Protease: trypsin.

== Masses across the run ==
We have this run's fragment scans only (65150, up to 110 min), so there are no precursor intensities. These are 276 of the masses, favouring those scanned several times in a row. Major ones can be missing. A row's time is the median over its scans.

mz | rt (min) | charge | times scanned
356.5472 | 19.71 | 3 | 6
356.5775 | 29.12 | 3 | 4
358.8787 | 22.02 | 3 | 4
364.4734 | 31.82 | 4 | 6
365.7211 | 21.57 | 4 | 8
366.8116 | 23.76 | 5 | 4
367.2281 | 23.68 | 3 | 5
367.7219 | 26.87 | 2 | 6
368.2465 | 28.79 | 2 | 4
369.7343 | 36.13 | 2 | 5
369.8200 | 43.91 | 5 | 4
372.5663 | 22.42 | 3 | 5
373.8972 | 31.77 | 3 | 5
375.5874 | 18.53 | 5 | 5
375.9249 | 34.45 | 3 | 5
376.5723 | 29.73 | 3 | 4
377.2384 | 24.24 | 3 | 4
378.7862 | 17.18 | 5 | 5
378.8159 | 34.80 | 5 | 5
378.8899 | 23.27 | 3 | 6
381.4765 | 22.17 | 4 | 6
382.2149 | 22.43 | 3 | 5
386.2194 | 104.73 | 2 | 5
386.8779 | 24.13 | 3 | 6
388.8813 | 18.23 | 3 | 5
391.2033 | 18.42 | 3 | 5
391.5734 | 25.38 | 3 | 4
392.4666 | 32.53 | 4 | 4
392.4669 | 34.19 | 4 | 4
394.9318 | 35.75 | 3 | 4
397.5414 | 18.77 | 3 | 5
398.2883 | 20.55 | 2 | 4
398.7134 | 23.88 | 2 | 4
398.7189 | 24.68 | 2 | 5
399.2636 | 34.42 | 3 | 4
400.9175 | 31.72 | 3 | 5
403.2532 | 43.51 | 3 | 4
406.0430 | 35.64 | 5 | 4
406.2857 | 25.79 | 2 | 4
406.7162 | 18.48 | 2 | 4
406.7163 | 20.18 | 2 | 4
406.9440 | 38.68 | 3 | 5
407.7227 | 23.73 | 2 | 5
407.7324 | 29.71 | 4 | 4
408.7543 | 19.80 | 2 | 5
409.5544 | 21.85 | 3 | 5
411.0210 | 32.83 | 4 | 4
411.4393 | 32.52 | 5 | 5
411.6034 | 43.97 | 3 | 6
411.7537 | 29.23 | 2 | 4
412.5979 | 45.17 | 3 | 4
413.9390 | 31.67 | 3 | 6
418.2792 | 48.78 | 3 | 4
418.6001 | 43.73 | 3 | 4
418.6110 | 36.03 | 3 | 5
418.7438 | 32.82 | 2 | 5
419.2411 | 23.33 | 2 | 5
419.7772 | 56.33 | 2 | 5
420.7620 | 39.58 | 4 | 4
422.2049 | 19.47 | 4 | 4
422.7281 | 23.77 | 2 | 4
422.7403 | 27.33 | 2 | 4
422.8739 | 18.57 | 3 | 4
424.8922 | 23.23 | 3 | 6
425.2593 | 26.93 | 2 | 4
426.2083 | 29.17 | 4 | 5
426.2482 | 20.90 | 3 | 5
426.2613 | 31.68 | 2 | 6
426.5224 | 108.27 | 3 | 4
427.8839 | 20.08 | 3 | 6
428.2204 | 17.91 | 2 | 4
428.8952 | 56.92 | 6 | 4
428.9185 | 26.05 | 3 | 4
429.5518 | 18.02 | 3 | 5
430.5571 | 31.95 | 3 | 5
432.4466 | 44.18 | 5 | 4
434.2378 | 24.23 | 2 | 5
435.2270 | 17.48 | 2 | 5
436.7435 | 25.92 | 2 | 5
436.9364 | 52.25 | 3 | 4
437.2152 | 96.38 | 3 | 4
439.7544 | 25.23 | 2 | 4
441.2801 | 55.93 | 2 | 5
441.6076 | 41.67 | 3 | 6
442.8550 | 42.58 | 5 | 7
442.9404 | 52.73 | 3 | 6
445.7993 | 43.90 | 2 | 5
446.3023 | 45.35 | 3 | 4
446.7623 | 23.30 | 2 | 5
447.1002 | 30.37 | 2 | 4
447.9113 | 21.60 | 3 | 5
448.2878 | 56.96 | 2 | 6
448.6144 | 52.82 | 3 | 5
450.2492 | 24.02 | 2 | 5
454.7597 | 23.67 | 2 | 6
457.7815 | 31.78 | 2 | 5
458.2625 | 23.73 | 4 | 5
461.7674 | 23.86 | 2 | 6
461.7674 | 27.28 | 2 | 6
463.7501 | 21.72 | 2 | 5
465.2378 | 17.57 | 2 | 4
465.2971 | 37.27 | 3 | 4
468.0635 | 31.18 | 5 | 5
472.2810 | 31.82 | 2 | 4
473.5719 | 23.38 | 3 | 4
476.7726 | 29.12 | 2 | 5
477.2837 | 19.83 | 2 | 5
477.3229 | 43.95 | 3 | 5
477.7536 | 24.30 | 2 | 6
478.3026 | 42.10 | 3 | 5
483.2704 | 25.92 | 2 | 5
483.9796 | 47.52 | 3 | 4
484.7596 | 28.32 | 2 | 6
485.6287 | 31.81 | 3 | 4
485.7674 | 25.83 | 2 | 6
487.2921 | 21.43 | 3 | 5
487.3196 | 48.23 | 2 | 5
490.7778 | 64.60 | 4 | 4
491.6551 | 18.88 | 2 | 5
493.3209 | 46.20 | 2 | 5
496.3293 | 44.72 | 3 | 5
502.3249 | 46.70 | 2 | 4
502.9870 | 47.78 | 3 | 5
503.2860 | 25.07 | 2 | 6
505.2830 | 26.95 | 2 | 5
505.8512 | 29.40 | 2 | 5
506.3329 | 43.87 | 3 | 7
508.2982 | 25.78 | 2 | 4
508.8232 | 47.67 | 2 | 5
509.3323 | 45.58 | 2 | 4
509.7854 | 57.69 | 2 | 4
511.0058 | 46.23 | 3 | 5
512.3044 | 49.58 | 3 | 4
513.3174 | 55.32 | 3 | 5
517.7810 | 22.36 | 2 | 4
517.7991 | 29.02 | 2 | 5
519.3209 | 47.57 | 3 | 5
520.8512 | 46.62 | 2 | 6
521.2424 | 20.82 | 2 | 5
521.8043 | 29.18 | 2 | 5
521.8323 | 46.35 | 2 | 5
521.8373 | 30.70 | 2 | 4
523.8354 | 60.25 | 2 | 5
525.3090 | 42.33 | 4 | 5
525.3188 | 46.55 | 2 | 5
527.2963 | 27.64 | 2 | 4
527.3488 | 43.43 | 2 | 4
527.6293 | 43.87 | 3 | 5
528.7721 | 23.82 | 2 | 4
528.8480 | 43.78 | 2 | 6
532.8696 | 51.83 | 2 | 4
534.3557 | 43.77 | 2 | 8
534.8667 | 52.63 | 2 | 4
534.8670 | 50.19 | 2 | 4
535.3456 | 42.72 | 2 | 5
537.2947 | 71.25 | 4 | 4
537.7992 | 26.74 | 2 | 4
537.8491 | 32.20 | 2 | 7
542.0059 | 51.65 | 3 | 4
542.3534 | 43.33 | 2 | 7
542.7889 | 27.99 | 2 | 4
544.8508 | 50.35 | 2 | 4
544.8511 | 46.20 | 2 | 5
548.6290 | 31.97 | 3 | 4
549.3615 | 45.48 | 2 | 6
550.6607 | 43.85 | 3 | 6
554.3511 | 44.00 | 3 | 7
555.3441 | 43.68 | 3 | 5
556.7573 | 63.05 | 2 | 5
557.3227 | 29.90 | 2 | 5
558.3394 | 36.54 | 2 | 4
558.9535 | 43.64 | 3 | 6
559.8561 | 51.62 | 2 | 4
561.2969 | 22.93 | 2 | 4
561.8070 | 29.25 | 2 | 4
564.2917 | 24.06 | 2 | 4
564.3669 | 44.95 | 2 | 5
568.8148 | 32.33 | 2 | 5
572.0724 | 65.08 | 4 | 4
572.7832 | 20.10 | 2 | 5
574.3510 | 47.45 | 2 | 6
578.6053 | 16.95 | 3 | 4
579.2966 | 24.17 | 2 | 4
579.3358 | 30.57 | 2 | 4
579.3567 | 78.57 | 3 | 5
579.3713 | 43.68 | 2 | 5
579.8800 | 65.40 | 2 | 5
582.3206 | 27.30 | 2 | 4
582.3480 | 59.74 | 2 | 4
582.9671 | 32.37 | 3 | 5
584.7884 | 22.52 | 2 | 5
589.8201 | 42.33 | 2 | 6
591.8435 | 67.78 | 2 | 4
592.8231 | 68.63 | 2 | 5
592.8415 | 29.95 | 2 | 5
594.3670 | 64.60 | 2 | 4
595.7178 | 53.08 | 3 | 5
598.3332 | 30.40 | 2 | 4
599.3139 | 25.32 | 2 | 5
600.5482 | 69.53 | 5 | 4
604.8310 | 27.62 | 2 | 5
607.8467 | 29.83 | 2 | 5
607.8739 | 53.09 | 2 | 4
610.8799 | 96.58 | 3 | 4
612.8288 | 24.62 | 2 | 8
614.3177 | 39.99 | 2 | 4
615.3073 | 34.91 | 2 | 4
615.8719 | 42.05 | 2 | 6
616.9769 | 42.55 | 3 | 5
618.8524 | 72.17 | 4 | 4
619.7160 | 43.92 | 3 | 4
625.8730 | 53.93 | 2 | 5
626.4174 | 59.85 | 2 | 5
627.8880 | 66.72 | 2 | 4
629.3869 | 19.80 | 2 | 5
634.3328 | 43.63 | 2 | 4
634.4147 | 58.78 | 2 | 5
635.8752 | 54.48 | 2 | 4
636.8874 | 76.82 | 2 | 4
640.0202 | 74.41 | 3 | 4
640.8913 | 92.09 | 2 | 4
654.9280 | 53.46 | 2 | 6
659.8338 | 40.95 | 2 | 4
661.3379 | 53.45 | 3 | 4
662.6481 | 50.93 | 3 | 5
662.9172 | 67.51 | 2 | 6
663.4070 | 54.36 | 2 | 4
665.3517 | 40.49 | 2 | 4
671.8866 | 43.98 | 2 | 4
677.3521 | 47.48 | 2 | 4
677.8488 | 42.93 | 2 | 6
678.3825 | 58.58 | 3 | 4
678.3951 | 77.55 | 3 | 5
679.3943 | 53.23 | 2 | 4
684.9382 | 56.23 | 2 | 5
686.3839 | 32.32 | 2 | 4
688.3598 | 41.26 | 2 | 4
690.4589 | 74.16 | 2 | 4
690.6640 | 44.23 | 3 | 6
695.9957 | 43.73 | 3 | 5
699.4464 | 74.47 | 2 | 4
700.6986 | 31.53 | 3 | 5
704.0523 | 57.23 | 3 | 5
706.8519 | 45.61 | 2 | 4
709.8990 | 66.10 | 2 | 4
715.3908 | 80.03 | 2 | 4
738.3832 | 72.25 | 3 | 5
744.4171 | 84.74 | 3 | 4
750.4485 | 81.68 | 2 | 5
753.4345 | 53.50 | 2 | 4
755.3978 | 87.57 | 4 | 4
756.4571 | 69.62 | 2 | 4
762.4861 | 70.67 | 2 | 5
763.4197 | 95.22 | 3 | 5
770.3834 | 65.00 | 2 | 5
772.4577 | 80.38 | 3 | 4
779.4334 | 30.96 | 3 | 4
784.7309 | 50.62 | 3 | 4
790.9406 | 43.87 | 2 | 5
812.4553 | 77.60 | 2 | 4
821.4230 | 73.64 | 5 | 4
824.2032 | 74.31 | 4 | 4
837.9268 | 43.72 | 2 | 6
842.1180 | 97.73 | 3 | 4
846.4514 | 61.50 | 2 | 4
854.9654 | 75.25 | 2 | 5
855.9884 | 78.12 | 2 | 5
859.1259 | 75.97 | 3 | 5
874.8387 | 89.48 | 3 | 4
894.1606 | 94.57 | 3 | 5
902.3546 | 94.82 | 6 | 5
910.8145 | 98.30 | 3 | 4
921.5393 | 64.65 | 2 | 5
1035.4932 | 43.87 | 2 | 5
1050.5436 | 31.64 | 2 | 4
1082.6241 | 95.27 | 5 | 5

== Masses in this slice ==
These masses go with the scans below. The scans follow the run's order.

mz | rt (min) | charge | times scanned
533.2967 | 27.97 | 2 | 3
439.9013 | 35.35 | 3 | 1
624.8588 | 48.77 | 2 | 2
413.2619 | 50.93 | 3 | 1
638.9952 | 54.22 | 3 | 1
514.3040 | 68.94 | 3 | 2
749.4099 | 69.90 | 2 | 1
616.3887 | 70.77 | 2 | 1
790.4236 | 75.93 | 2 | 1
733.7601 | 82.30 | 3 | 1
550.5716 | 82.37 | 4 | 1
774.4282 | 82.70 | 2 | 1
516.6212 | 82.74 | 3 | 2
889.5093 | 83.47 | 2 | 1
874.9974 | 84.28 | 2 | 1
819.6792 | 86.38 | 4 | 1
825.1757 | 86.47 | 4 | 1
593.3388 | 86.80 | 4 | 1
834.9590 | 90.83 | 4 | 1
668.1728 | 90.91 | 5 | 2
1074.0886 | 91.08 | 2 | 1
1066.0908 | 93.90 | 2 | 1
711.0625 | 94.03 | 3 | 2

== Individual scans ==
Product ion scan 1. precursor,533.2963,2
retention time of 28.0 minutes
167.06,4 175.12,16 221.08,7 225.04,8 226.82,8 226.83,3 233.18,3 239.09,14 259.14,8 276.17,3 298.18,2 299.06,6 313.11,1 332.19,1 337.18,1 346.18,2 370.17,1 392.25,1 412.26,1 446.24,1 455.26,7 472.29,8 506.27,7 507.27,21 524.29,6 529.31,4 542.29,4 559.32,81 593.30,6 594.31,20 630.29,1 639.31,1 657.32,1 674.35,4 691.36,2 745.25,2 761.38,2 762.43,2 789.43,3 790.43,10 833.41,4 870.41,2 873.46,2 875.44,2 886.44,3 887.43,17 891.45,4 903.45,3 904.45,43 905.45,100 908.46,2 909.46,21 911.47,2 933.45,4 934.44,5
Hits:
  [+304.2071]-SDSPVTR (very high)
Fragment assignments:
m/z 175.12: y1
m/z 259.14: y2-NH3
m/z 276.17: y2
m/z 298.18: int(PVT)
m/z 392.25: b1
m/z 455.26: y4-NH3
m/z 472.29: y4
m/z 507.27: b2
m/z 524.29: parent-H2O²⁺
m/z 542.29: y5-NH3
m/z 559.32: y5
m/z 594.31: b3
m/z 657.32: y6-NH3
m/z 674.35: y6
m/z 691.36: b4
m/z 762.43: a5
m/z 790.43: b5
m/z 873.46: b6-H2O

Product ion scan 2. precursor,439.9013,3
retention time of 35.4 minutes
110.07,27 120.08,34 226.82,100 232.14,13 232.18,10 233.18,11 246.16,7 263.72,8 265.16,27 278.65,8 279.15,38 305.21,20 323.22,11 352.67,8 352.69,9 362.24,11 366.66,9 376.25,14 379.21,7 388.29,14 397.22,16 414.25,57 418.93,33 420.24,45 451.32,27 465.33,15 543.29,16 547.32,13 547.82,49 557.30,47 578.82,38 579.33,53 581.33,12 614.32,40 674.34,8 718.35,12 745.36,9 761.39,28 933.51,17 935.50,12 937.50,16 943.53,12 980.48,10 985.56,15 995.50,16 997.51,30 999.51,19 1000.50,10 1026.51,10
Hits:
  [+304.2071]-N[+0.9840]HFAEPAAR (very high)
Fragment assignments:
m/z 110.07: imm(H)
m/z 120.08: imm(F)
m/z 246.16: y2
m/z 279.15: b2²⁺
m/z 305.21: cleaved tag
m/z 352.69: b3²⁺
m/z 397.22: y4-NH3
m/z 414.25: y4
m/z 420.24: b1
m/z 543.29: y5
m/z 557.30: b2
m/z 614.32: y6
m/z 761.39: y7

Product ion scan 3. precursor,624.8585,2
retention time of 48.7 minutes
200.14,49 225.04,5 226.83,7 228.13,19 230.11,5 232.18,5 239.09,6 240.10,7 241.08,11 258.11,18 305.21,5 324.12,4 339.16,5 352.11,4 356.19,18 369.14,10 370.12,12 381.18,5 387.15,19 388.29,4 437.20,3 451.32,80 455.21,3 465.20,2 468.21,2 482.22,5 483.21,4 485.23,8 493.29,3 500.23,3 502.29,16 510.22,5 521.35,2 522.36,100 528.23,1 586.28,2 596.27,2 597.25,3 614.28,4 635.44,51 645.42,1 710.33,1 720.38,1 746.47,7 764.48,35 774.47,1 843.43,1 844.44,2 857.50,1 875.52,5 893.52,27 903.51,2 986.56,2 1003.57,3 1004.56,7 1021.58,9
Hits:
  NIQEELAK[+304.2071] (very high)
Fragment assignments:
m/z 200.14: a2
m/z 228.13: b2
m/z 230.11: int(QE-CO)
m/z 240.10: int(QE-H2O)
m/z 258.11: int(QE)
m/z 305.21: cleaved tag
m/z 339.16: b3-NH3
m/z 356.19: b3
m/z 369.14: int(QEE-H2O)
m/z 387.15: int(QEE)
m/z 451.32: y1
m/z 468.21: b4-NH3
m/z 485.23: b4
m/z 500.23: int(IQEE)
m/z 502.29: y6-H2O²⁺
m/z 522.36: y2
m/z 586.28: a5
m/z 596.27: b5-H2O
m/z 597.25: b5-NH3
m/z 614.28: b5
m/z 635.44: y3
m/z 710.33: b6-NH3
m/z 746.47: y4-H2O
m/z 764.48: y4
m/z 875.52: y5-H2O
m/z 893.52: y5
m/z 1003.57: y6-H2O
m/z 1004.56: y6-NH3
m/z 1021.58: y6

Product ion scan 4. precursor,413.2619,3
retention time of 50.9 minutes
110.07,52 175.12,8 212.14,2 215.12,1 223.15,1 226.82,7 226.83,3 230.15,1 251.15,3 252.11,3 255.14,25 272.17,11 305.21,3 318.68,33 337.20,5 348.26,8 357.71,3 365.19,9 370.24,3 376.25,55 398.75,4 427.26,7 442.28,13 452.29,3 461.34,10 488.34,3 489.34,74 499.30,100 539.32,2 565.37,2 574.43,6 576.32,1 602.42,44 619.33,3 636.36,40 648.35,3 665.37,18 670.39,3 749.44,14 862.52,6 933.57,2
Hits:
  [+304.2071]-AILHGGIPR (very high)
Fragment assignments:
m/z 110.07: imm(H)
m/z 175.12: y1
m/z 223.15: int(LH-CO)
m/z 251.15: int(LH)
m/z 252.11: int(HGG)
m/z 255.14: y2-NH3
m/z 272.17: y2
m/z 305.21: cleaved tag
m/z 318.68: y6²⁺
m/z 348.26: a1
m/z 365.19: int(LHGG)
m/z 370.24: b4²⁺
m/z 376.25: b1
m/z 398.75: b5²⁺
m/z 427.26: b6²⁺
m/z 442.28: y4
m/z 461.34: a2
m/z 489.34: b2
m/z 499.30: y5
m/z 574.43: a3
m/z 602.42: b3
m/z 619.33: y6-NH3
m/z 636.36: y6
m/z 749.44: y7
m/z 862.52: y8

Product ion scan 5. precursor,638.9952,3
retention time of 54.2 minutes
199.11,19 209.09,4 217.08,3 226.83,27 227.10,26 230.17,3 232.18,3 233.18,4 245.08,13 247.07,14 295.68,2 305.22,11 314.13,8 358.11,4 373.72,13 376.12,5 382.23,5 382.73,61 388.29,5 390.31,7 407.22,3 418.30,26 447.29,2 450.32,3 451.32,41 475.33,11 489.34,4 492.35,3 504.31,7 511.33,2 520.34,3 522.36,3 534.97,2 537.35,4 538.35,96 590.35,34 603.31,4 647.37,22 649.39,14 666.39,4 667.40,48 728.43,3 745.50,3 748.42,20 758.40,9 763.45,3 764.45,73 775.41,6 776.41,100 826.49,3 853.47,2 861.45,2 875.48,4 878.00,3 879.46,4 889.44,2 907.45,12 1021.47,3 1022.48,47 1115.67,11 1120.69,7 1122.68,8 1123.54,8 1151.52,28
Hits:
  [+304.2071]-LGDGEMDEPESK[+304.2071] (high)
Fragment assignments:
m/z 199.11: int(EP-CO)
m/z 209.09: int(EP-H2O)
m/z 217.08: int(ES)
m/z 227.10: int(EP)
m/z 245.08: int(DE)
m/z 247.07: int(MD)
m/z 305.22: cleaved tag
m/z 314.13: int(PES)
m/z 358.11: int(EMD-H2O)
m/z 373.72: y4-H2O²⁺
m/z 376.12: int(EMD)
m/z 382.73: y4²⁺
m/z 390.31: a1
m/z 418.30: b1
m/z 451.32: y1
m/z 475.33: b2
m/z 520.34: y2-H2O
m/z 538.35: y2
m/z 590.35: b3
m/z 647.37: b4
m/z 649.39: y3-H2O
m/z 667.40: y3
m/z 748.42: a5
m/z 758.40: b5-H2O
m/z 764.45: y4
m/z 776.41: b5
m/z 875.48: y5-H2O
m/z 879.46: a6
m/z 889.44: b6-H2O
m/z 907.45: b6
m/z 1022.48: b7
m/z 1151.52: b8

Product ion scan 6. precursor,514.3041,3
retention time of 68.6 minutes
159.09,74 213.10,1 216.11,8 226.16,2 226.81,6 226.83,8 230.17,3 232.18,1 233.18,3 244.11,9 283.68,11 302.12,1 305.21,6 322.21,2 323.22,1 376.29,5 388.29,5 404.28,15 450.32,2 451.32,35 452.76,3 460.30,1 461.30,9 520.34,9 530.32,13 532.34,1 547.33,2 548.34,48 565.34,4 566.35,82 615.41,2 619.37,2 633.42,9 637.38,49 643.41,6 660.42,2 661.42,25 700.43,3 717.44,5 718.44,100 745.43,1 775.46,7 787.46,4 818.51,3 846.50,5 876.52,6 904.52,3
Hits: unassigned

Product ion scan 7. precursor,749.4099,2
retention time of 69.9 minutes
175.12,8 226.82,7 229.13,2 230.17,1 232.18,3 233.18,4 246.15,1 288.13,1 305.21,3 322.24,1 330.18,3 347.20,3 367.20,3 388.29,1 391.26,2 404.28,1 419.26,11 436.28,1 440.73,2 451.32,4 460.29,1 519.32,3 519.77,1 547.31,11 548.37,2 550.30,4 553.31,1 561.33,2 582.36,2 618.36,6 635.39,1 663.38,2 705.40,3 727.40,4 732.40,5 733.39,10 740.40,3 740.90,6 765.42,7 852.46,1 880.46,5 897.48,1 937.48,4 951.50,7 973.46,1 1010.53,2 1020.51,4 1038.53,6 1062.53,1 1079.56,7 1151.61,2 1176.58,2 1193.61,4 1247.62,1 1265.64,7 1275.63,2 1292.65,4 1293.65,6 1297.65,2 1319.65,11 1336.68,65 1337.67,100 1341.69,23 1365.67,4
Hits:
  [+304.2071]-NQWFGTITAR (very high)
Fragment assignments:
m/z 175.12: y1
m/z 229.13: y2-NH3
m/z 246.15: y2
m/z 305.21: cleaved tag
m/z 330.18: y3-NH3
m/z 347.20: y3
m/z 391.26: a1
m/z 419.26: b1
m/z 460.29: y4
m/z 519.32: a2
m/z 547.31: b2
m/z 561.33: y5
m/z 618.36: y6
m/z 705.40: a3
m/z 733.39: b3
m/z 740.40: parent-H2O²⁺
m/z 740.90: parent-NH3²⁺
m/z 765.42: y7
m/z 852.46: a4
m/z 880.46: b4
m/z 937.48: b5
m/z 951.50: y8
m/z 1010.53: a6
m/z 1020.51: b6-H2O
m/z 1038.53: b6
m/z 1062.53: y9-NH3
m/z 1079.56: y9
m/z 1151.61: b7

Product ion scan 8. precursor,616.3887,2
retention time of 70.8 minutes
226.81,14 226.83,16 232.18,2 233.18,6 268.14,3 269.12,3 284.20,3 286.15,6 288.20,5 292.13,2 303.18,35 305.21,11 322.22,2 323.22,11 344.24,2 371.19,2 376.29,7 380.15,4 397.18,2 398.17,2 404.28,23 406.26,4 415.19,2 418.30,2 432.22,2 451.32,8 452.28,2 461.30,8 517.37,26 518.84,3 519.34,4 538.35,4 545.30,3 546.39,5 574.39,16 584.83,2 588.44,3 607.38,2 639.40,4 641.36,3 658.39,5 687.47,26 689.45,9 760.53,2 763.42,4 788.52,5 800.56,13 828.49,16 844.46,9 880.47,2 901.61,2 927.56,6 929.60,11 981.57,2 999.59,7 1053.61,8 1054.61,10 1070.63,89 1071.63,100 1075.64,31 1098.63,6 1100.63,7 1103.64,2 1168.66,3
Hits:
  [+304.2071]-VGILLEQR (very high)
Fragment assignments:
m/z 284.20: int(GIL)
m/z 286.15: y2-NH3
m/z 303.18: y2
m/z 305.21: cleaved tag
m/z 371.19: int(LEQ)
m/z 376.29: a1
m/z 404.28: b1
m/z 415.19: y3-NH3
m/z 432.22: y3
m/z 461.30: b2
m/z 545.30: y4
m/z 546.39: a3
m/z 574.39: b3
m/z 607.38: parent-H2O²⁺
m/z 641.36: y5-NH3
m/z 658.39: y5
m/z 687.47: b4
m/z 800.56: b5
m/z 828.49: y7
m/z 901.61: a6
m/z 929.60: b6

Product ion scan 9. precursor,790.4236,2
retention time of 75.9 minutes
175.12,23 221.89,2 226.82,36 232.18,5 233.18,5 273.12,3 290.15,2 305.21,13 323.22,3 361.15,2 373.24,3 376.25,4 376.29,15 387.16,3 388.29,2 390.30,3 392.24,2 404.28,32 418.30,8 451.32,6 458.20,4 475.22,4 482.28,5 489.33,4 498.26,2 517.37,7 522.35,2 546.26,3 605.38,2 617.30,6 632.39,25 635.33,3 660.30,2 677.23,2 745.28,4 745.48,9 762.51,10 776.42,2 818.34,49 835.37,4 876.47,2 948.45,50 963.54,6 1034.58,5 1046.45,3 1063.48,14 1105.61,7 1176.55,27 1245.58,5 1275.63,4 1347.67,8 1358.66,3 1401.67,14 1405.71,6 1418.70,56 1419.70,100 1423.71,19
Hits:
  [+304.2071]-VIDIW[+31.9898]AAANDR (high)
Fragment assignments:
m/z 175.12: y1
m/z 273.12: y2-NH3
m/z 290.15: y2
m/z 305.21: cleaved tag
m/z 361.15: int(W[+31.9898]AA)
m/z 376.29: a1
m/z 387.16: y3-NH3
m/z 404.28: b1
m/z 458.20: y4-NH3
m/z 475.22: y4
m/z 517.37: b2
m/z 546.26: y5
m/z 617.30: y6
m/z 632.39: b3
m/z 745.48: b4
m/z 818.34: y7-NH3
m/z 835.37: y7
m/z 948.45: y8
m/z 963.54: b5
m/z 1034.58: b6
m/z 1046.45: y9-NH3
m/z 1063.48: y9
m/z 1105.61: b7
m/z 1176.55: y10
m/z 1405.71: b10

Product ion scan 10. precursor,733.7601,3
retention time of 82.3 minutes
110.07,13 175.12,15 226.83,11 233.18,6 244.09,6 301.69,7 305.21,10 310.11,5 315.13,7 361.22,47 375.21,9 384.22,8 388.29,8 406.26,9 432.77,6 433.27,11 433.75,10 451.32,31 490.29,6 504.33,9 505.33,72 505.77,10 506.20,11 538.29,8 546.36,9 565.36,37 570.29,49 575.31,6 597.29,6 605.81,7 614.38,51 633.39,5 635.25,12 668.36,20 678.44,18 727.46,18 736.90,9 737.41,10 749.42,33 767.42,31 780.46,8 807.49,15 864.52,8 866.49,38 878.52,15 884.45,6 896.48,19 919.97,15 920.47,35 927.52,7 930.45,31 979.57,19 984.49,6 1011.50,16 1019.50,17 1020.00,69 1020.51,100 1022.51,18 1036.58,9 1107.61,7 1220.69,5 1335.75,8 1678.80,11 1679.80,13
Hits:
  [+304.2071]-AEYVVILAGDHIYK[+304.2071] (very high)
Fragment assignments:
m/z 110.07: imm(H)
m/z 244.09: int(AGD)
m/z 305.21: cleaved tag
m/z 310.11: int(GDH)
m/z 432.77: y4²⁺
m/z 451.32: y1
m/z 614.38: y2
m/z 668.36: b3
m/z 727.46: y3
m/z 736.90: b11²⁺
m/z 737.41: b11²⁺+i
m/z 749.42: b4-H2O
m/z 767.42: b4
m/z 864.52: y4
m/z 866.49: b5
m/z 979.57: b6
m/z 1036.58: y6
m/z 1107.61: y7
m/z 1220.69: y8
m/z 1335.75: b10
Apparently also in the isolation window: [+304.2071]-QLSFFWRPEEVDVSR [z=3] - y1 175.12, y3 361.22, b2 546.36, y5 575.31, b3 633.39, b4 780.46, b5 927.52, y8 930.45

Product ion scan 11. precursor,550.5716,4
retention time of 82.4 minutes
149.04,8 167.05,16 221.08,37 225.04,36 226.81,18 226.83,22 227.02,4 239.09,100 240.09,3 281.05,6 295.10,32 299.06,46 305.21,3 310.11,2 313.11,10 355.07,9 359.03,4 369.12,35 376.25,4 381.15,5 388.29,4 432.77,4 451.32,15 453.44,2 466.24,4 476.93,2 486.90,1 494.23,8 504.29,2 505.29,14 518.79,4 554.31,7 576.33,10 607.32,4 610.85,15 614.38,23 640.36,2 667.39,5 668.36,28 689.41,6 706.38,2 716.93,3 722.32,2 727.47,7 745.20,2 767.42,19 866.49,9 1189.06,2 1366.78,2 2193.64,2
The same neutral mass as scan 10, at another charge and at about the same time. Recurring here: that scan's b3, b4, b5, y1, y2, y3 and y4²⁺.
Hits:
  [+304.2071]-AEYVVILAGDHIYK[+304.2071] (very high)
Fragment assignments:
m/z 305.21: cleaved tag
m/z 310.11: int(GDH)
m/z 376.25: b1
m/z 381.15: int(AGDH)
m/z 432.77: y4²⁺
m/z 451.32: y1
m/z 505.29: b2
m/z 518.79: y6²⁺
m/z 554.31: y7²⁺
m/z 610.85: y8²⁺
m/z 614.38: y2
m/z 640.36: a3
m/z 667.39: y9²⁺
m/z 668.36: b3
m/z 716.93: y10²⁺
m/z 727.47: y3
m/z 767.42: b4
m/z 866.49: b5

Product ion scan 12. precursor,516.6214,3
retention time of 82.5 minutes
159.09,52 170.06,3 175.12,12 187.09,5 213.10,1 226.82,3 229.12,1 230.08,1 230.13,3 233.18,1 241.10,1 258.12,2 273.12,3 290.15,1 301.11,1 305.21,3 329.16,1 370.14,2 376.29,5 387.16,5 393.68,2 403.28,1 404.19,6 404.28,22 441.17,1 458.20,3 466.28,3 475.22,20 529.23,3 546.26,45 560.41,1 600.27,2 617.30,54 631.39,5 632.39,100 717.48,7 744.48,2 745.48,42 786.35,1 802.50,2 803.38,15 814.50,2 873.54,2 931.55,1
Compared with scan 9, this peptide measures about 31.99 Da lighter. The peaks in common include that scan's b1, b3, b4, y1, y2, y4, y5 and y6. Moved by the same mass: that scan's b5 to 931.55, y7 to 803.38.
Hits:
  [+304.2071]-VIDIWAAANDR (very high)
Fragment assignments:
m/z 159.09: imm(W)
m/z 175.12: y1
m/z 229.12: int(ID)
m/z 230.08: int(ND)
m/z 230.13: int(WA-CO)
m/z 258.12: int(WA)
m/z 273.12: y2-NH3
m/z 290.15: y2
m/z 301.11: int(AND)
m/z 305.21: cleaved tag
m/z 329.16: int(WAA)
m/z 376.29: a1
m/z 387.16: y3-NH3
m/z 393.68: y7-NH3²⁺
m/z 404.19: y3
m/z 404.28: b1
m/z 458.20: y4-NH3
m/z 475.22: y4
m/z 529.23: y5-NH3
m/z 546.26: y5
m/z 600.27: y6-NH3
m/z 617.30: y6
m/z 632.39: b3
m/z 717.48: a4
m/z 745.48: b4
m/z 786.35: y7-NH3
m/z 803.38: y7
m/z 931.55: b5

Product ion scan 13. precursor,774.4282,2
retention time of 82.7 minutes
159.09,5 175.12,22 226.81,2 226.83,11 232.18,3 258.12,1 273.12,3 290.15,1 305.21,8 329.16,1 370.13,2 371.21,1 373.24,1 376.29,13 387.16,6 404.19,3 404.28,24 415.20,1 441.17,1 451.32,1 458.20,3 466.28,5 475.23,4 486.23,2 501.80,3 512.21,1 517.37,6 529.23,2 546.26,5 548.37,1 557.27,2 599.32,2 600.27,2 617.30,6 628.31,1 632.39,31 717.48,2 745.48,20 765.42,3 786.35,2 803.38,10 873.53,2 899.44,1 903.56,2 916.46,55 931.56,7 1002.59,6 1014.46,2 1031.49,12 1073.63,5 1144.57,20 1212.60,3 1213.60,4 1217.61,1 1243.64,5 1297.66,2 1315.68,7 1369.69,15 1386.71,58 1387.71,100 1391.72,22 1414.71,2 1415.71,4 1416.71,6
Same neutral mass as scan 12, at another charge and at about the same time. The peaks in common include scan 12's b5, y1, y2, y3, y4, y5, y6 and y7.
Hits:
  [+304.2071]-VIDIWAAANDR (very high)
Fragment assignments:
m/z 159.09: imm(W)
m/z 175.12: y1
m/z 258.12: int(WA)
m/z 273.12: y2-NH3
m/z 290.15: y2
m/z 305.21: cleaved tag
m/z 329.16: int(WAA)
m/z 371.21: int(IWA)
m/z 376.29: a1
m/z 387.16: y3-NH3
m/z 404.19: y3
m/z 404.28: b1
m/z 415.20: int(DIW)
m/z 458.20: y4-NH3
m/z 475.23: y4
m/z 486.23: int(DIWA)
m/z 517.37: b2
m/z 529.23: y5-NH3
m/z 546.26: y5
m/z 600.27: y6-NH3
m/z 617.30: y6
m/z 632.39: b3
m/z 717.48: a4
m/z 745.48: b4
m/z 765.42: parent-H2O²⁺
m/z 786.35: y7-NH3
m/z 803.38: y7
m/z 899.44: y8-NH3
m/z 903.56: a5
m/z 916.46: y8
m/z 931.56: b5
m/z 1002.59: b6
m/z 1014.46: y9-NH3
m/z 1031.49: y9
m/z 1073.63: b7
m/z 1144.57: y10

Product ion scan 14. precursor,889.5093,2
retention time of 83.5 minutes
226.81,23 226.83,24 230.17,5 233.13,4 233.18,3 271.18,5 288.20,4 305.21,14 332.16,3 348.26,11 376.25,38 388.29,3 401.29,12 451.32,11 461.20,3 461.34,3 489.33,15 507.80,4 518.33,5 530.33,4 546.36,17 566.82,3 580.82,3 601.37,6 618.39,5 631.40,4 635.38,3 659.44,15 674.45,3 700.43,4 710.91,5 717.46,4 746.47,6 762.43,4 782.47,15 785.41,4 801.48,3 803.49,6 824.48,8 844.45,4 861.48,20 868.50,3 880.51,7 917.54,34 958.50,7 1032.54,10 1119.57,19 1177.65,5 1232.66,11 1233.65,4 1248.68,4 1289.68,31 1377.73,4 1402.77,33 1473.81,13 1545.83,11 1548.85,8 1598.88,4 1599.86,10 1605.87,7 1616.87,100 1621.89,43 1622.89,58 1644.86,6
Hits:
  [+304.2071]-ALGLSGNPYAELLR (very high)
Fragment assignments:
m/z 271.18: y2-NH3
m/z 288.20: y2
m/z 305.21: cleaved tag
m/z 332.16: int(PYA)
m/z 348.26: a1
m/z 376.25: b1
m/z 401.29: y3
m/z 461.20: int(PYAE)
m/z 461.34: a2
m/z 489.33: b2
m/z 530.33: y4
m/z 546.36: b3
m/z 601.37: y5
m/z 659.44: b4
m/z 746.47: b5
m/z 803.49: b6
m/z 844.45: y7-NH3
m/z 861.48: y7
m/z 880.51: parent-H2O²⁺
m/z 917.54: b7
m/z 958.50: y8-NH3
m/z 1032.54: y9
m/z 1119.57: y10
m/z 1177.65: b9
m/z 1232.66: y11
m/z 1248.68: b10
m/z 1289.68: y12
m/z 1377.73: b11
m/z 1402.77: y13

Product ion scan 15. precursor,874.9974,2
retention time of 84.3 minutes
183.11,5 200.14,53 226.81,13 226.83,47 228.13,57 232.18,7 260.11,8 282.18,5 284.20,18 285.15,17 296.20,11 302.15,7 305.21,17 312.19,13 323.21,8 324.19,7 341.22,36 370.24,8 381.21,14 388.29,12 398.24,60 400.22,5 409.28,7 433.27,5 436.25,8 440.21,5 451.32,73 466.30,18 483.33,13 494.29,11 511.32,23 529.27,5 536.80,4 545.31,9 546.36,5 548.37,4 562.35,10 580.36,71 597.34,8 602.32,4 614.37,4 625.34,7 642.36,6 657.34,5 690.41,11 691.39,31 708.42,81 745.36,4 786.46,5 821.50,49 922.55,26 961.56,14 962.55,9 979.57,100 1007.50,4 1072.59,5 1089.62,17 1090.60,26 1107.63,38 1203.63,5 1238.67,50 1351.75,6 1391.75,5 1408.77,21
Hits:
  NLLGLMQGTLQEK[+304.2071] (very high)
Fragment assignments:
m/z 200.14: a2
m/z 228.13: b2
m/z 260.11: int(MQ)
m/z 284.20: int(LLG)
m/z 302.15: int(GLM)
m/z 305.21: cleaved tag
m/z 323.21: b3-H2O
m/z 324.19: b3-NH3
m/z 341.22: b3
m/z 370.24: a4
m/z 381.21: b4-NH3
m/z 398.24: b4
m/z 400.22: int(QGTL)
m/z 451.32: y1
m/z 483.33: a5
m/z 494.29: b5-NH3
m/z 511.32: b5
m/z 545.31: y7-H2O²⁺
m/z 562.35: y2-H2O
m/z 580.36: y2
m/z 614.37: a6
m/z 625.34: b6-NH3
m/z 642.36: b6
m/z 690.41: y3-H2O
m/z 691.39: y3-NH3
m/z 708.42: y3
m/z 821.50: y4
m/z 922.55: y5
m/z 961.56: y6-H2O
m/z 962.55: y6-NH3
m/z 979.57: y6
m/z 1089.62: y7-H2O
m/z 1090.60: y7-NH3
m/z 1107.63: y7
m/z 1238.67: y8
m/z 1351.75: y9
m/z 1391.75: y10-NH3
m/z 1408.77: y10

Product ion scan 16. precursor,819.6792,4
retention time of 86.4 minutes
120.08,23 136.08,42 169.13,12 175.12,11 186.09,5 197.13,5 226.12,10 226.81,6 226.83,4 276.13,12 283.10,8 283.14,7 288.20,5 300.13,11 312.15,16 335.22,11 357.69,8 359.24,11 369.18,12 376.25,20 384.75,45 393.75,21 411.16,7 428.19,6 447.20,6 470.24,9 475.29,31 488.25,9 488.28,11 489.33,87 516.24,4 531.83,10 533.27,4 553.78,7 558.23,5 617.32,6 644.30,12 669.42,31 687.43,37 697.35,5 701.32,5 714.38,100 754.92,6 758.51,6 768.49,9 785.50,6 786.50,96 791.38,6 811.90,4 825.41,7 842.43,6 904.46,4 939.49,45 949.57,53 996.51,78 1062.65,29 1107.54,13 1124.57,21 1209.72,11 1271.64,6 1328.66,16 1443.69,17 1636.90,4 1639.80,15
Hits:
  [+304.2071]-AIPTVYLFQNGQPVDGFQGPQPEEAIR (very high)
Fragment assignments:
m/z 120.08: imm(F)
m/z 136.08: imm(Y)
m/z 169.13: int(PV-CO)
m/z 175.12: y1
m/z 186.09: int(GQ)
m/z 197.13: int(PV)
m/z 226.12: int(QP)
m/z 276.13: int(FQ)
m/z 283.14: int(GQP)
m/z 288.20: y2
m/z 300.13: int(QNG)
m/z 312.15: int(PVD)
m/z 357.69: y6²⁺
m/z 359.24: y3
m/z 369.18: int(PVDG)
m/z 376.25: b1
m/z 428.19: int(QNGQ)
m/z 447.20: int(FQNG)
m/z 470.24: y8²⁺
m/z 488.28: y4
m/z 489.33: b2
m/z 516.24: int(PVDGF)
m/z 553.78: y10-H2O²⁺
m/z 617.32: y5
m/z 644.30: int(PVDGFQ)
m/z 669.42: b4-H2O
m/z 687.43: b4
m/z 697.35: y6-NH3
m/z 714.38: y6
m/z 758.51: a5
m/z 768.49: b5-H2O
m/z 786.50: b5
m/z 811.90: y15-NH3²⁺
m/z 825.41: y7-NH3
m/z 842.43: y7
m/z 939.49: y8
m/z 949.57: b6
m/z 996.51: y9
m/z 1062.65: b7
m/z 1124.57: y10
m/z 1209.72: b8
m/z 1271.64: y11
m/z 1328.66: y12
m/z 1443.69: y13
m/z 1636.90: b12
m/z 1639.80: y15

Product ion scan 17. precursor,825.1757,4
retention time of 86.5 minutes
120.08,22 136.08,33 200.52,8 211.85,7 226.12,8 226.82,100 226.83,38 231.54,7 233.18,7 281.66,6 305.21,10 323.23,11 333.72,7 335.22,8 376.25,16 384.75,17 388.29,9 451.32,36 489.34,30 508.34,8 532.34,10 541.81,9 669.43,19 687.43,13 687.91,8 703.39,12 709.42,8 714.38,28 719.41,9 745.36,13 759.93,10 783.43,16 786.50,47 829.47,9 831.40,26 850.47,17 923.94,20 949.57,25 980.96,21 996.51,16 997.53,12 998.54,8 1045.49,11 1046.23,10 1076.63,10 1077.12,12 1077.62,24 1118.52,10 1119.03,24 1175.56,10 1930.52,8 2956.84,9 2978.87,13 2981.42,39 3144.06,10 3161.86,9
Hits:
  [+304.2071]-AIPTVYLFQNGQPVDGFQGPQPEEAIR with a sodium ion in place of a proton (+21.982 Da) (unlocalised) (low)
Fragment assignments:
m/z 120.08: imm(F)
m/z 136.08: imm(Y)
m/z 305.21: cleaved tag
m/z 376.25: b1
m/z 489.34: b2
m/z 669.43: b4-H2O
m/z 687.43: b4
m/z 714.38: y6
m/z 786.50: b5
m/z 831.40: y15²⁺
m/z 923.94: y17²⁺
m/z 949.57: b6
m/z 980.96: y18²⁺
m/z 996.51: y9
m/z 1118.52: y20²⁺
m/z 1119.03: y20²⁺+i

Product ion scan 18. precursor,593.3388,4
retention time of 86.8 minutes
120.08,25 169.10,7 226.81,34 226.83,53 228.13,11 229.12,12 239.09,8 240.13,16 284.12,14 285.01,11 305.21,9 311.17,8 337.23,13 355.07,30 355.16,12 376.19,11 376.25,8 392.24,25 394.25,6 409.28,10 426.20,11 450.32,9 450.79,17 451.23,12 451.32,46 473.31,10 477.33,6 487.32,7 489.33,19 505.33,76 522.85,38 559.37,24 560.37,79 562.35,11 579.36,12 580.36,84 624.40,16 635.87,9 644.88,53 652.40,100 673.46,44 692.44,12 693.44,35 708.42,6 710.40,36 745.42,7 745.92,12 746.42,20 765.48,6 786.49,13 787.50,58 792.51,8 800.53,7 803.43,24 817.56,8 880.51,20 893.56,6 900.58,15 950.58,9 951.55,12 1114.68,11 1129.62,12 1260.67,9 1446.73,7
Hits:
  [+304.2071]-SLFLDAMEDVQPLK[+304.2071]R (very high)
Fragment assignments:
m/z 120.08: imm(F)
m/z 228.13: int(VQ)
m/z 229.12: int(LD)
m/z 305.21: cleaved tag
m/z 376.19: int(FLD)
m/z 392.24: b1
m/z 409.28: y4²⁺
m/z 473.31: y5²⁺
m/z 477.33: a2
m/z 487.32: b2-H2O
m/z 505.33: b2
m/z 522.85: y6²⁺
m/z 580.36: y7²⁺
m/z 624.40: a3
m/z 635.87: y8-H2O²⁺
m/z 644.88: y8²⁺
m/z 652.40: b3
m/z 710.40: y9²⁺
m/z 745.92: y10²⁺
m/z 746.42: y10²⁺+i
m/z 765.48: b4
m/z 800.53: y4-NH3
m/z 803.43: y11²⁺
m/z 817.56: y4
m/z 880.51: b5
m/z 951.55: b6

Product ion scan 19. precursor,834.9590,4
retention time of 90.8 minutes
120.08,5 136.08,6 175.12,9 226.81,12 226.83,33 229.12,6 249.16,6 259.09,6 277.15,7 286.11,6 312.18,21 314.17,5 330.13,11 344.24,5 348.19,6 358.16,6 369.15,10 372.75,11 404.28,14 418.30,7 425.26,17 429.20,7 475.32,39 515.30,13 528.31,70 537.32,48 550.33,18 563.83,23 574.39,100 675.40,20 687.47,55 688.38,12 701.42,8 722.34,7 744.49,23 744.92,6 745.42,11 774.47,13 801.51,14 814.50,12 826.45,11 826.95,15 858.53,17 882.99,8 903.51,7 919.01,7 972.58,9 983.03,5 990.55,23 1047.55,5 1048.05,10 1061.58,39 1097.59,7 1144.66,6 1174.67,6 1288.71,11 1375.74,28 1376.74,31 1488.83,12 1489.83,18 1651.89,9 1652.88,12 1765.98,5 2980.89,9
Hits:
  [+304.2071]-VAVIGGGNTAVEEALYLSNIASEVHLIHR (very high)
Fragment assignments:
m/z 136.08: imm(Y)
m/z 175.12: y1
m/z 229.12: int(VE)
m/z 249.16: int(LY-CO)
m/z 259.09: int(EE)
m/z 277.15: int(LY)
m/z 286.11: int(GGGN)
m/z 312.18: y2
m/z 314.17: int(EAL)
m/z 330.13: int(EEA)
m/z 348.19: int(ALY)
m/z 358.16: int(VEE)
m/z 404.28: b1
m/z 425.26: y3
m/z 429.20: int(AVEE)
m/z 475.32: b2
m/z 574.39: b3
m/z 675.40: y5
m/z 687.47: b4
m/z 688.38: y12²⁺
m/z 744.49: b5
m/z 744.92: y13²⁺
m/z 745.42: y13²⁺+i
m/z 774.47: y6
m/z 801.51: b6
m/z 826.45: y14²⁺
m/z 826.95: y14²⁺+i
m/z 858.53: b7
m/z 882.99: y15²⁺
m/z 903.51: y7
m/z 972.58: b8
m/z 983.03: y17²⁺
m/z 990.55: y8
m/z 1047.55: y18²⁺
m/z 1048.05: y18²⁺+i
m/z 1061.58: y9
m/z 1144.66: b10
m/z 1174.67: y10
m/z 1288.71: y11
m/z 1375.74: y12
m/z 1376.74: y12+i
m/z 1488.83: y13
m/z 1489.83: y13+i
m/z 1651.89: y14

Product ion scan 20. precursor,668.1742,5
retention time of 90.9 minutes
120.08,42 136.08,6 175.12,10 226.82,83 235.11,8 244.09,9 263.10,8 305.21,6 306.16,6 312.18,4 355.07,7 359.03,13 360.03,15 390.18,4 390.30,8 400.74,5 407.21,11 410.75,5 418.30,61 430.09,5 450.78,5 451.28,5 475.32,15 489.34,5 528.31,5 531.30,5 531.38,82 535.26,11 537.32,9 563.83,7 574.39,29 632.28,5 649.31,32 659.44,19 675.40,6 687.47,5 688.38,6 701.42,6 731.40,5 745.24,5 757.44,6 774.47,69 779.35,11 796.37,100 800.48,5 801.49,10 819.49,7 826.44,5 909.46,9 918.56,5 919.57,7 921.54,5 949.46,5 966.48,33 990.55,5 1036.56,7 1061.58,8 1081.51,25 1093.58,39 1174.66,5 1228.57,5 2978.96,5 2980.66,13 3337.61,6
Same neutral mass as scan 19, in a different charge state and at about the same time. Recurring here: that scan's y2, y5, y6, y8, y9, y10, y12²⁺ and y14²⁺.
Hits:
  [+304.2071]-VAVIGGGNTAVEEALYLSNIASEVHLIHR (high)
Fragment assignments:
m/z 136.08: imm(Y)
m/z 175.12: y1
m/z 305.21: cleaved tag
m/z 312.18: y2
m/z 475.32: b2
m/z 531.30: y9²⁺
m/z 574.39: b3
m/z 675.40: y5
m/z 687.47: b4
m/z 688.38: y12²⁺
m/z 757.44: y6-NH3
m/z 774.47: y6
m/z 826.44: y14²⁺
m/z 990.55: y8
m/z 1061.58: y9
m/z 1174.66: y10
Apparently also in the isolation window: [+304.2071]-LIQDFDGIFNQTMR [z=3] - y2 306.16, y3 407.21, b2 531.38, y4 535.26, y5 649.31, b3 659.44, y6 796.37, y7 909.46, b5 921.54, y8 966.48, b6 1036.56, y9 1081.51, b7 1093.58, y10 1228.57

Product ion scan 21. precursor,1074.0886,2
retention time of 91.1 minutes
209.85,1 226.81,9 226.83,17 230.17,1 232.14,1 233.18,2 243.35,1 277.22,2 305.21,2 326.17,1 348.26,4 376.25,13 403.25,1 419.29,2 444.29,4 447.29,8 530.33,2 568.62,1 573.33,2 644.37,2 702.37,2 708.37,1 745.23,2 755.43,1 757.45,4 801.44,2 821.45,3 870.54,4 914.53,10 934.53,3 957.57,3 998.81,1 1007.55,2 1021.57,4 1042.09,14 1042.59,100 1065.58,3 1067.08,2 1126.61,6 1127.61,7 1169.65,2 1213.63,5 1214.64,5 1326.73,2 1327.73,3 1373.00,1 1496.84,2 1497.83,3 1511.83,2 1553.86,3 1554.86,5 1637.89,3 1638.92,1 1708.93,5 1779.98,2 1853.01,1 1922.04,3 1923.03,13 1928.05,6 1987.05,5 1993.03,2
Hits:
  [+304.2071]-AAM[+15.9949]GGLLSPDIVEEVLGR (very high)
Fragment assignments:
m/z 232.14: y2
m/z 305.21: cleaved tag
m/z 326.17: int(PDI)
m/z 348.26: a1
m/z 376.25: b1
m/z 419.29: a2
m/z 444.29: y4
m/z 447.29: b2
m/z 530.33: b3-CH4SO
m/z 573.33: y5
m/z 644.37: b5-CH4SO
m/z 702.37: y6
m/z 708.37: b5
m/z 757.45: b6-CH4SO
m/z 801.44: y7
m/z 821.45: b6
m/z 870.54: b7-CH4SO
m/z 914.53: y8
m/z 934.53: b7
m/z 1021.57: b8
m/z 1042.09: parent-CH4SO²⁺
m/z 1065.58: parent-NH3²⁺
m/z 1126.61: y10
m/z 1127.61: y10+i
m/z 1169.65: b10-CH4SO
m/z 1213.63: y11
m/z 1214.64: y11+i
m/z 1326.73: y12
m/z 1327.73: y12+i
m/z 1496.84: y14
m/z 1497.83: y14+i
m/z 1553.86: y15
m/z 1554.86: y15+i

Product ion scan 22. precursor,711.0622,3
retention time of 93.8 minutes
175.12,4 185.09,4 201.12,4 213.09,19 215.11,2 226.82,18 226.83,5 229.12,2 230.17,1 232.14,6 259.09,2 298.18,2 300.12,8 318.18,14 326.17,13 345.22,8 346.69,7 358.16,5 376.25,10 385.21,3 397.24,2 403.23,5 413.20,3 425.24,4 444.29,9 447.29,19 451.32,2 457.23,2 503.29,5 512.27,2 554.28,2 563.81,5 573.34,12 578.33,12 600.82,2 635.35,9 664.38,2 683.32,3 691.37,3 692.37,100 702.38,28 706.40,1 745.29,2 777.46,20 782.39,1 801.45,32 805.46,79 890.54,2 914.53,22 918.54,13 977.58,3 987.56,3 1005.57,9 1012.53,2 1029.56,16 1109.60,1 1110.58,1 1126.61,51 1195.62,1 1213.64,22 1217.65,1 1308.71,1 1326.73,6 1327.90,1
Relative to scan 21, this peptide measures about 16.00 Da lighter. The peaks in common include that scan's y4, y5, y6, y7, y8, y10, y11 and y12. Shifted by that mass: scan 21's b5 to 692.37, b6 to 805.46, b7 to 918.54, b8 to 1005.57.
Hits:
  [+304.2071]-AAMGGLLSPDIVEEVLGR (very high)
Fragment assignments:
m/z 175.12: y1
m/z 185.09: int(SP)
m/z 201.12: int(LS)
m/z 213.09: int(PD)
m/z 215.11: y2-NH3
m/z 229.12: int(DI)
m/z 232.14: y2
m/z 259.09: int(EE)
m/z 298.18: int(LSP)
m/z 300.12: int(SPD)
m/z 326.17: int(PDI)
m/z 345.22: y3
m/z 358.16: int(VEE)
m/z 376.25: b1
m/z 413.20: int(LSPD)
m/z 425.24: int(PDIV)
m/z 444.29: y4
m/z 447.29: b2
m/z 457.23: int(DIVE)
m/z 554.28: int(PDIVE)
m/z 563.81: y10²⁺
m/z 573.34: y5
m/z 578.33: b3
m/z 635.35: b4
m/z 664.38: a5
m/z 683.32: int(PDIVEE)
m/z 692.37: b5
m/z 702.38: y6
m/z 777.46: a6
m/z 801.45: y7
m/z 805.46: b6
m/z 890.54: a7
m/z 914.53: y8
m/z 918.54: b7
m/z 977.58: a8
m/z 987.56: b8-H2O
m/z 1005.57: b8
m/z 1012.53: y9-NH3
m/z 1029.56: y9
m/z 1126.61: y10
m/z 1213.64: y11
m/z 1217.65: b10
m/z 1308.71: y12-H2O
m/z 1326.73: y12

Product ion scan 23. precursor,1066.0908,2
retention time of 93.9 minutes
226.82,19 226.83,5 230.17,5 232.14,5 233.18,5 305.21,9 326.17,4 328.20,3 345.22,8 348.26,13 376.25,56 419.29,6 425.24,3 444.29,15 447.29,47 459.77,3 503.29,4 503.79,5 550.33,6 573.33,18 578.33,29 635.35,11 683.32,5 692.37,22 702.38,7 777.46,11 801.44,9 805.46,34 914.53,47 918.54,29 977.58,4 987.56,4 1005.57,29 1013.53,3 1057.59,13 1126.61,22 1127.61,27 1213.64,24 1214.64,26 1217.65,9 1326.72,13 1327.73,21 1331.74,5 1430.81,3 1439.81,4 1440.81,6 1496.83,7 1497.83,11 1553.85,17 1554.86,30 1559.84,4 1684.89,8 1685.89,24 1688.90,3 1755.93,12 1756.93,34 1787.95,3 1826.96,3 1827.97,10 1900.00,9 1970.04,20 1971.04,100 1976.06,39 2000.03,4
The same neutral mass as scan 22, in a different charge state and at about the same time. Recurring here: scan 22's y4, y5, y6, y7, y8, y10, y11 and y12.
Hits:
  [+304.2071]-AAMGGLLSPDIVEEVLGR (very high)
Fragment assignments:
m/z 232.14: y2
m/z 305.21: cleaved tag
m/z 326.17: int(PDI)
m/z 328.20: y3-NH3
m/z 345.22: y3
m/z 348.26: a1
m/z 376.25: b1
m/z 419.29: a2
m/z 425.24: int(PDIV)
m/z 444.29: y4
m/z 447.29: b2
m/z 550.33: a3
m/z 573.33: y5
m/z 578.33: b3
m/z 635.35: b4
m/z 683.32: int(PDIVEE)
m/z 692.37: b5
m/z 702.38: y6
m/z 777.46: a6
m/z 801.44: y7
m/z 805.46: b6
m/z 914.53: y8
m/z 918.54: b7
m/z 977.58: a8
m/z 987.56: b8-H2O
m/z 1005.57: b8
m/z 1126.61: y10
m/z 1127.61: y10+i
m/z 1213.64: y11
m/z 1214.64: y11+i
m/z 1217.65: b10
m/z 1326.72: y12
m/z 1439.81: y13
m/z 1440.81: y13+i
m/z 1496.83: y14
m/z 1497.83: y14+i
m/z 1553.85: y15
m/z 1554.86: y15+i
m/z 1684.89: y16
m/z 1755.93: y17

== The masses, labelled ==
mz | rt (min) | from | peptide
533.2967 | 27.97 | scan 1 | [+304.2071]-SDSPVTR
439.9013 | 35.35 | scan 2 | [+304.2071]-N[+0.9840]HFAEPAAR
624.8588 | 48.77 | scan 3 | NIQEELAK[+304.2071]
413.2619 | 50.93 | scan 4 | [+304.2071]-AILHGGIPR
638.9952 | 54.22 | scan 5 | [+304.2071]-LGDGEMDEPESK[+304.2071]
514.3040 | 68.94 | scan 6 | unassigned
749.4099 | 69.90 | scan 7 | [+304.2071]-NQWFGTITAR
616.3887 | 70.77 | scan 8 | [+304.2071]-VGILLEQR
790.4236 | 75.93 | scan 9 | [+304.2071]-VIDIW[+31.9898]AAANDR
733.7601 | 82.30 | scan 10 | [+304.2071]-AEYVVILAGDHIYK[+304.2071]
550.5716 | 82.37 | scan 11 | [+304.2071]-AEYVVILAGDHIYK[+304.2071]
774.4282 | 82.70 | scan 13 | [+304.2071]-VIDIWAAANDR
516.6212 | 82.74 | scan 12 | [+304.2071]-VIDIWAAANDR
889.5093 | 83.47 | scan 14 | [+304.2071]-ALGLSGNPYAELLR
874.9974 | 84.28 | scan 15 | NLLGLMQGTLQEK[+304.2071]
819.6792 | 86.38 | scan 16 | [+304.2071]-AIPTVYLFQNGQPVDGFQGPQPEEAIR
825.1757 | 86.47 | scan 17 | [+304.2071]-AIPTVYLFQNGQPVDGFQGPQPEEAIR plus a sodium ion in place of a proton (+21.982 Da), site not determined (only a guess)
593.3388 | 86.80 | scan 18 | [+304.2071]-SLFLDAMEDVQPLK[+304.2071]R
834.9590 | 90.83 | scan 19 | [+304.2071]-VAVIGGGNTAVEEALYLSNIASEVHLIHR
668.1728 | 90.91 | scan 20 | [+304.2071]-VAVIGGGNTAVEEALYLSNIASEVHLIHR
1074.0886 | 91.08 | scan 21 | [+304.2071]-AAM[+15.9949]GGLLSPDIVEEVLGR
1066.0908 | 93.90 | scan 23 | [+304.2071]-AAMGGLLSPDIVEEVLGR
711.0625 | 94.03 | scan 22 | [+304.2071]-AAMGGLLSPDIVEEVLGR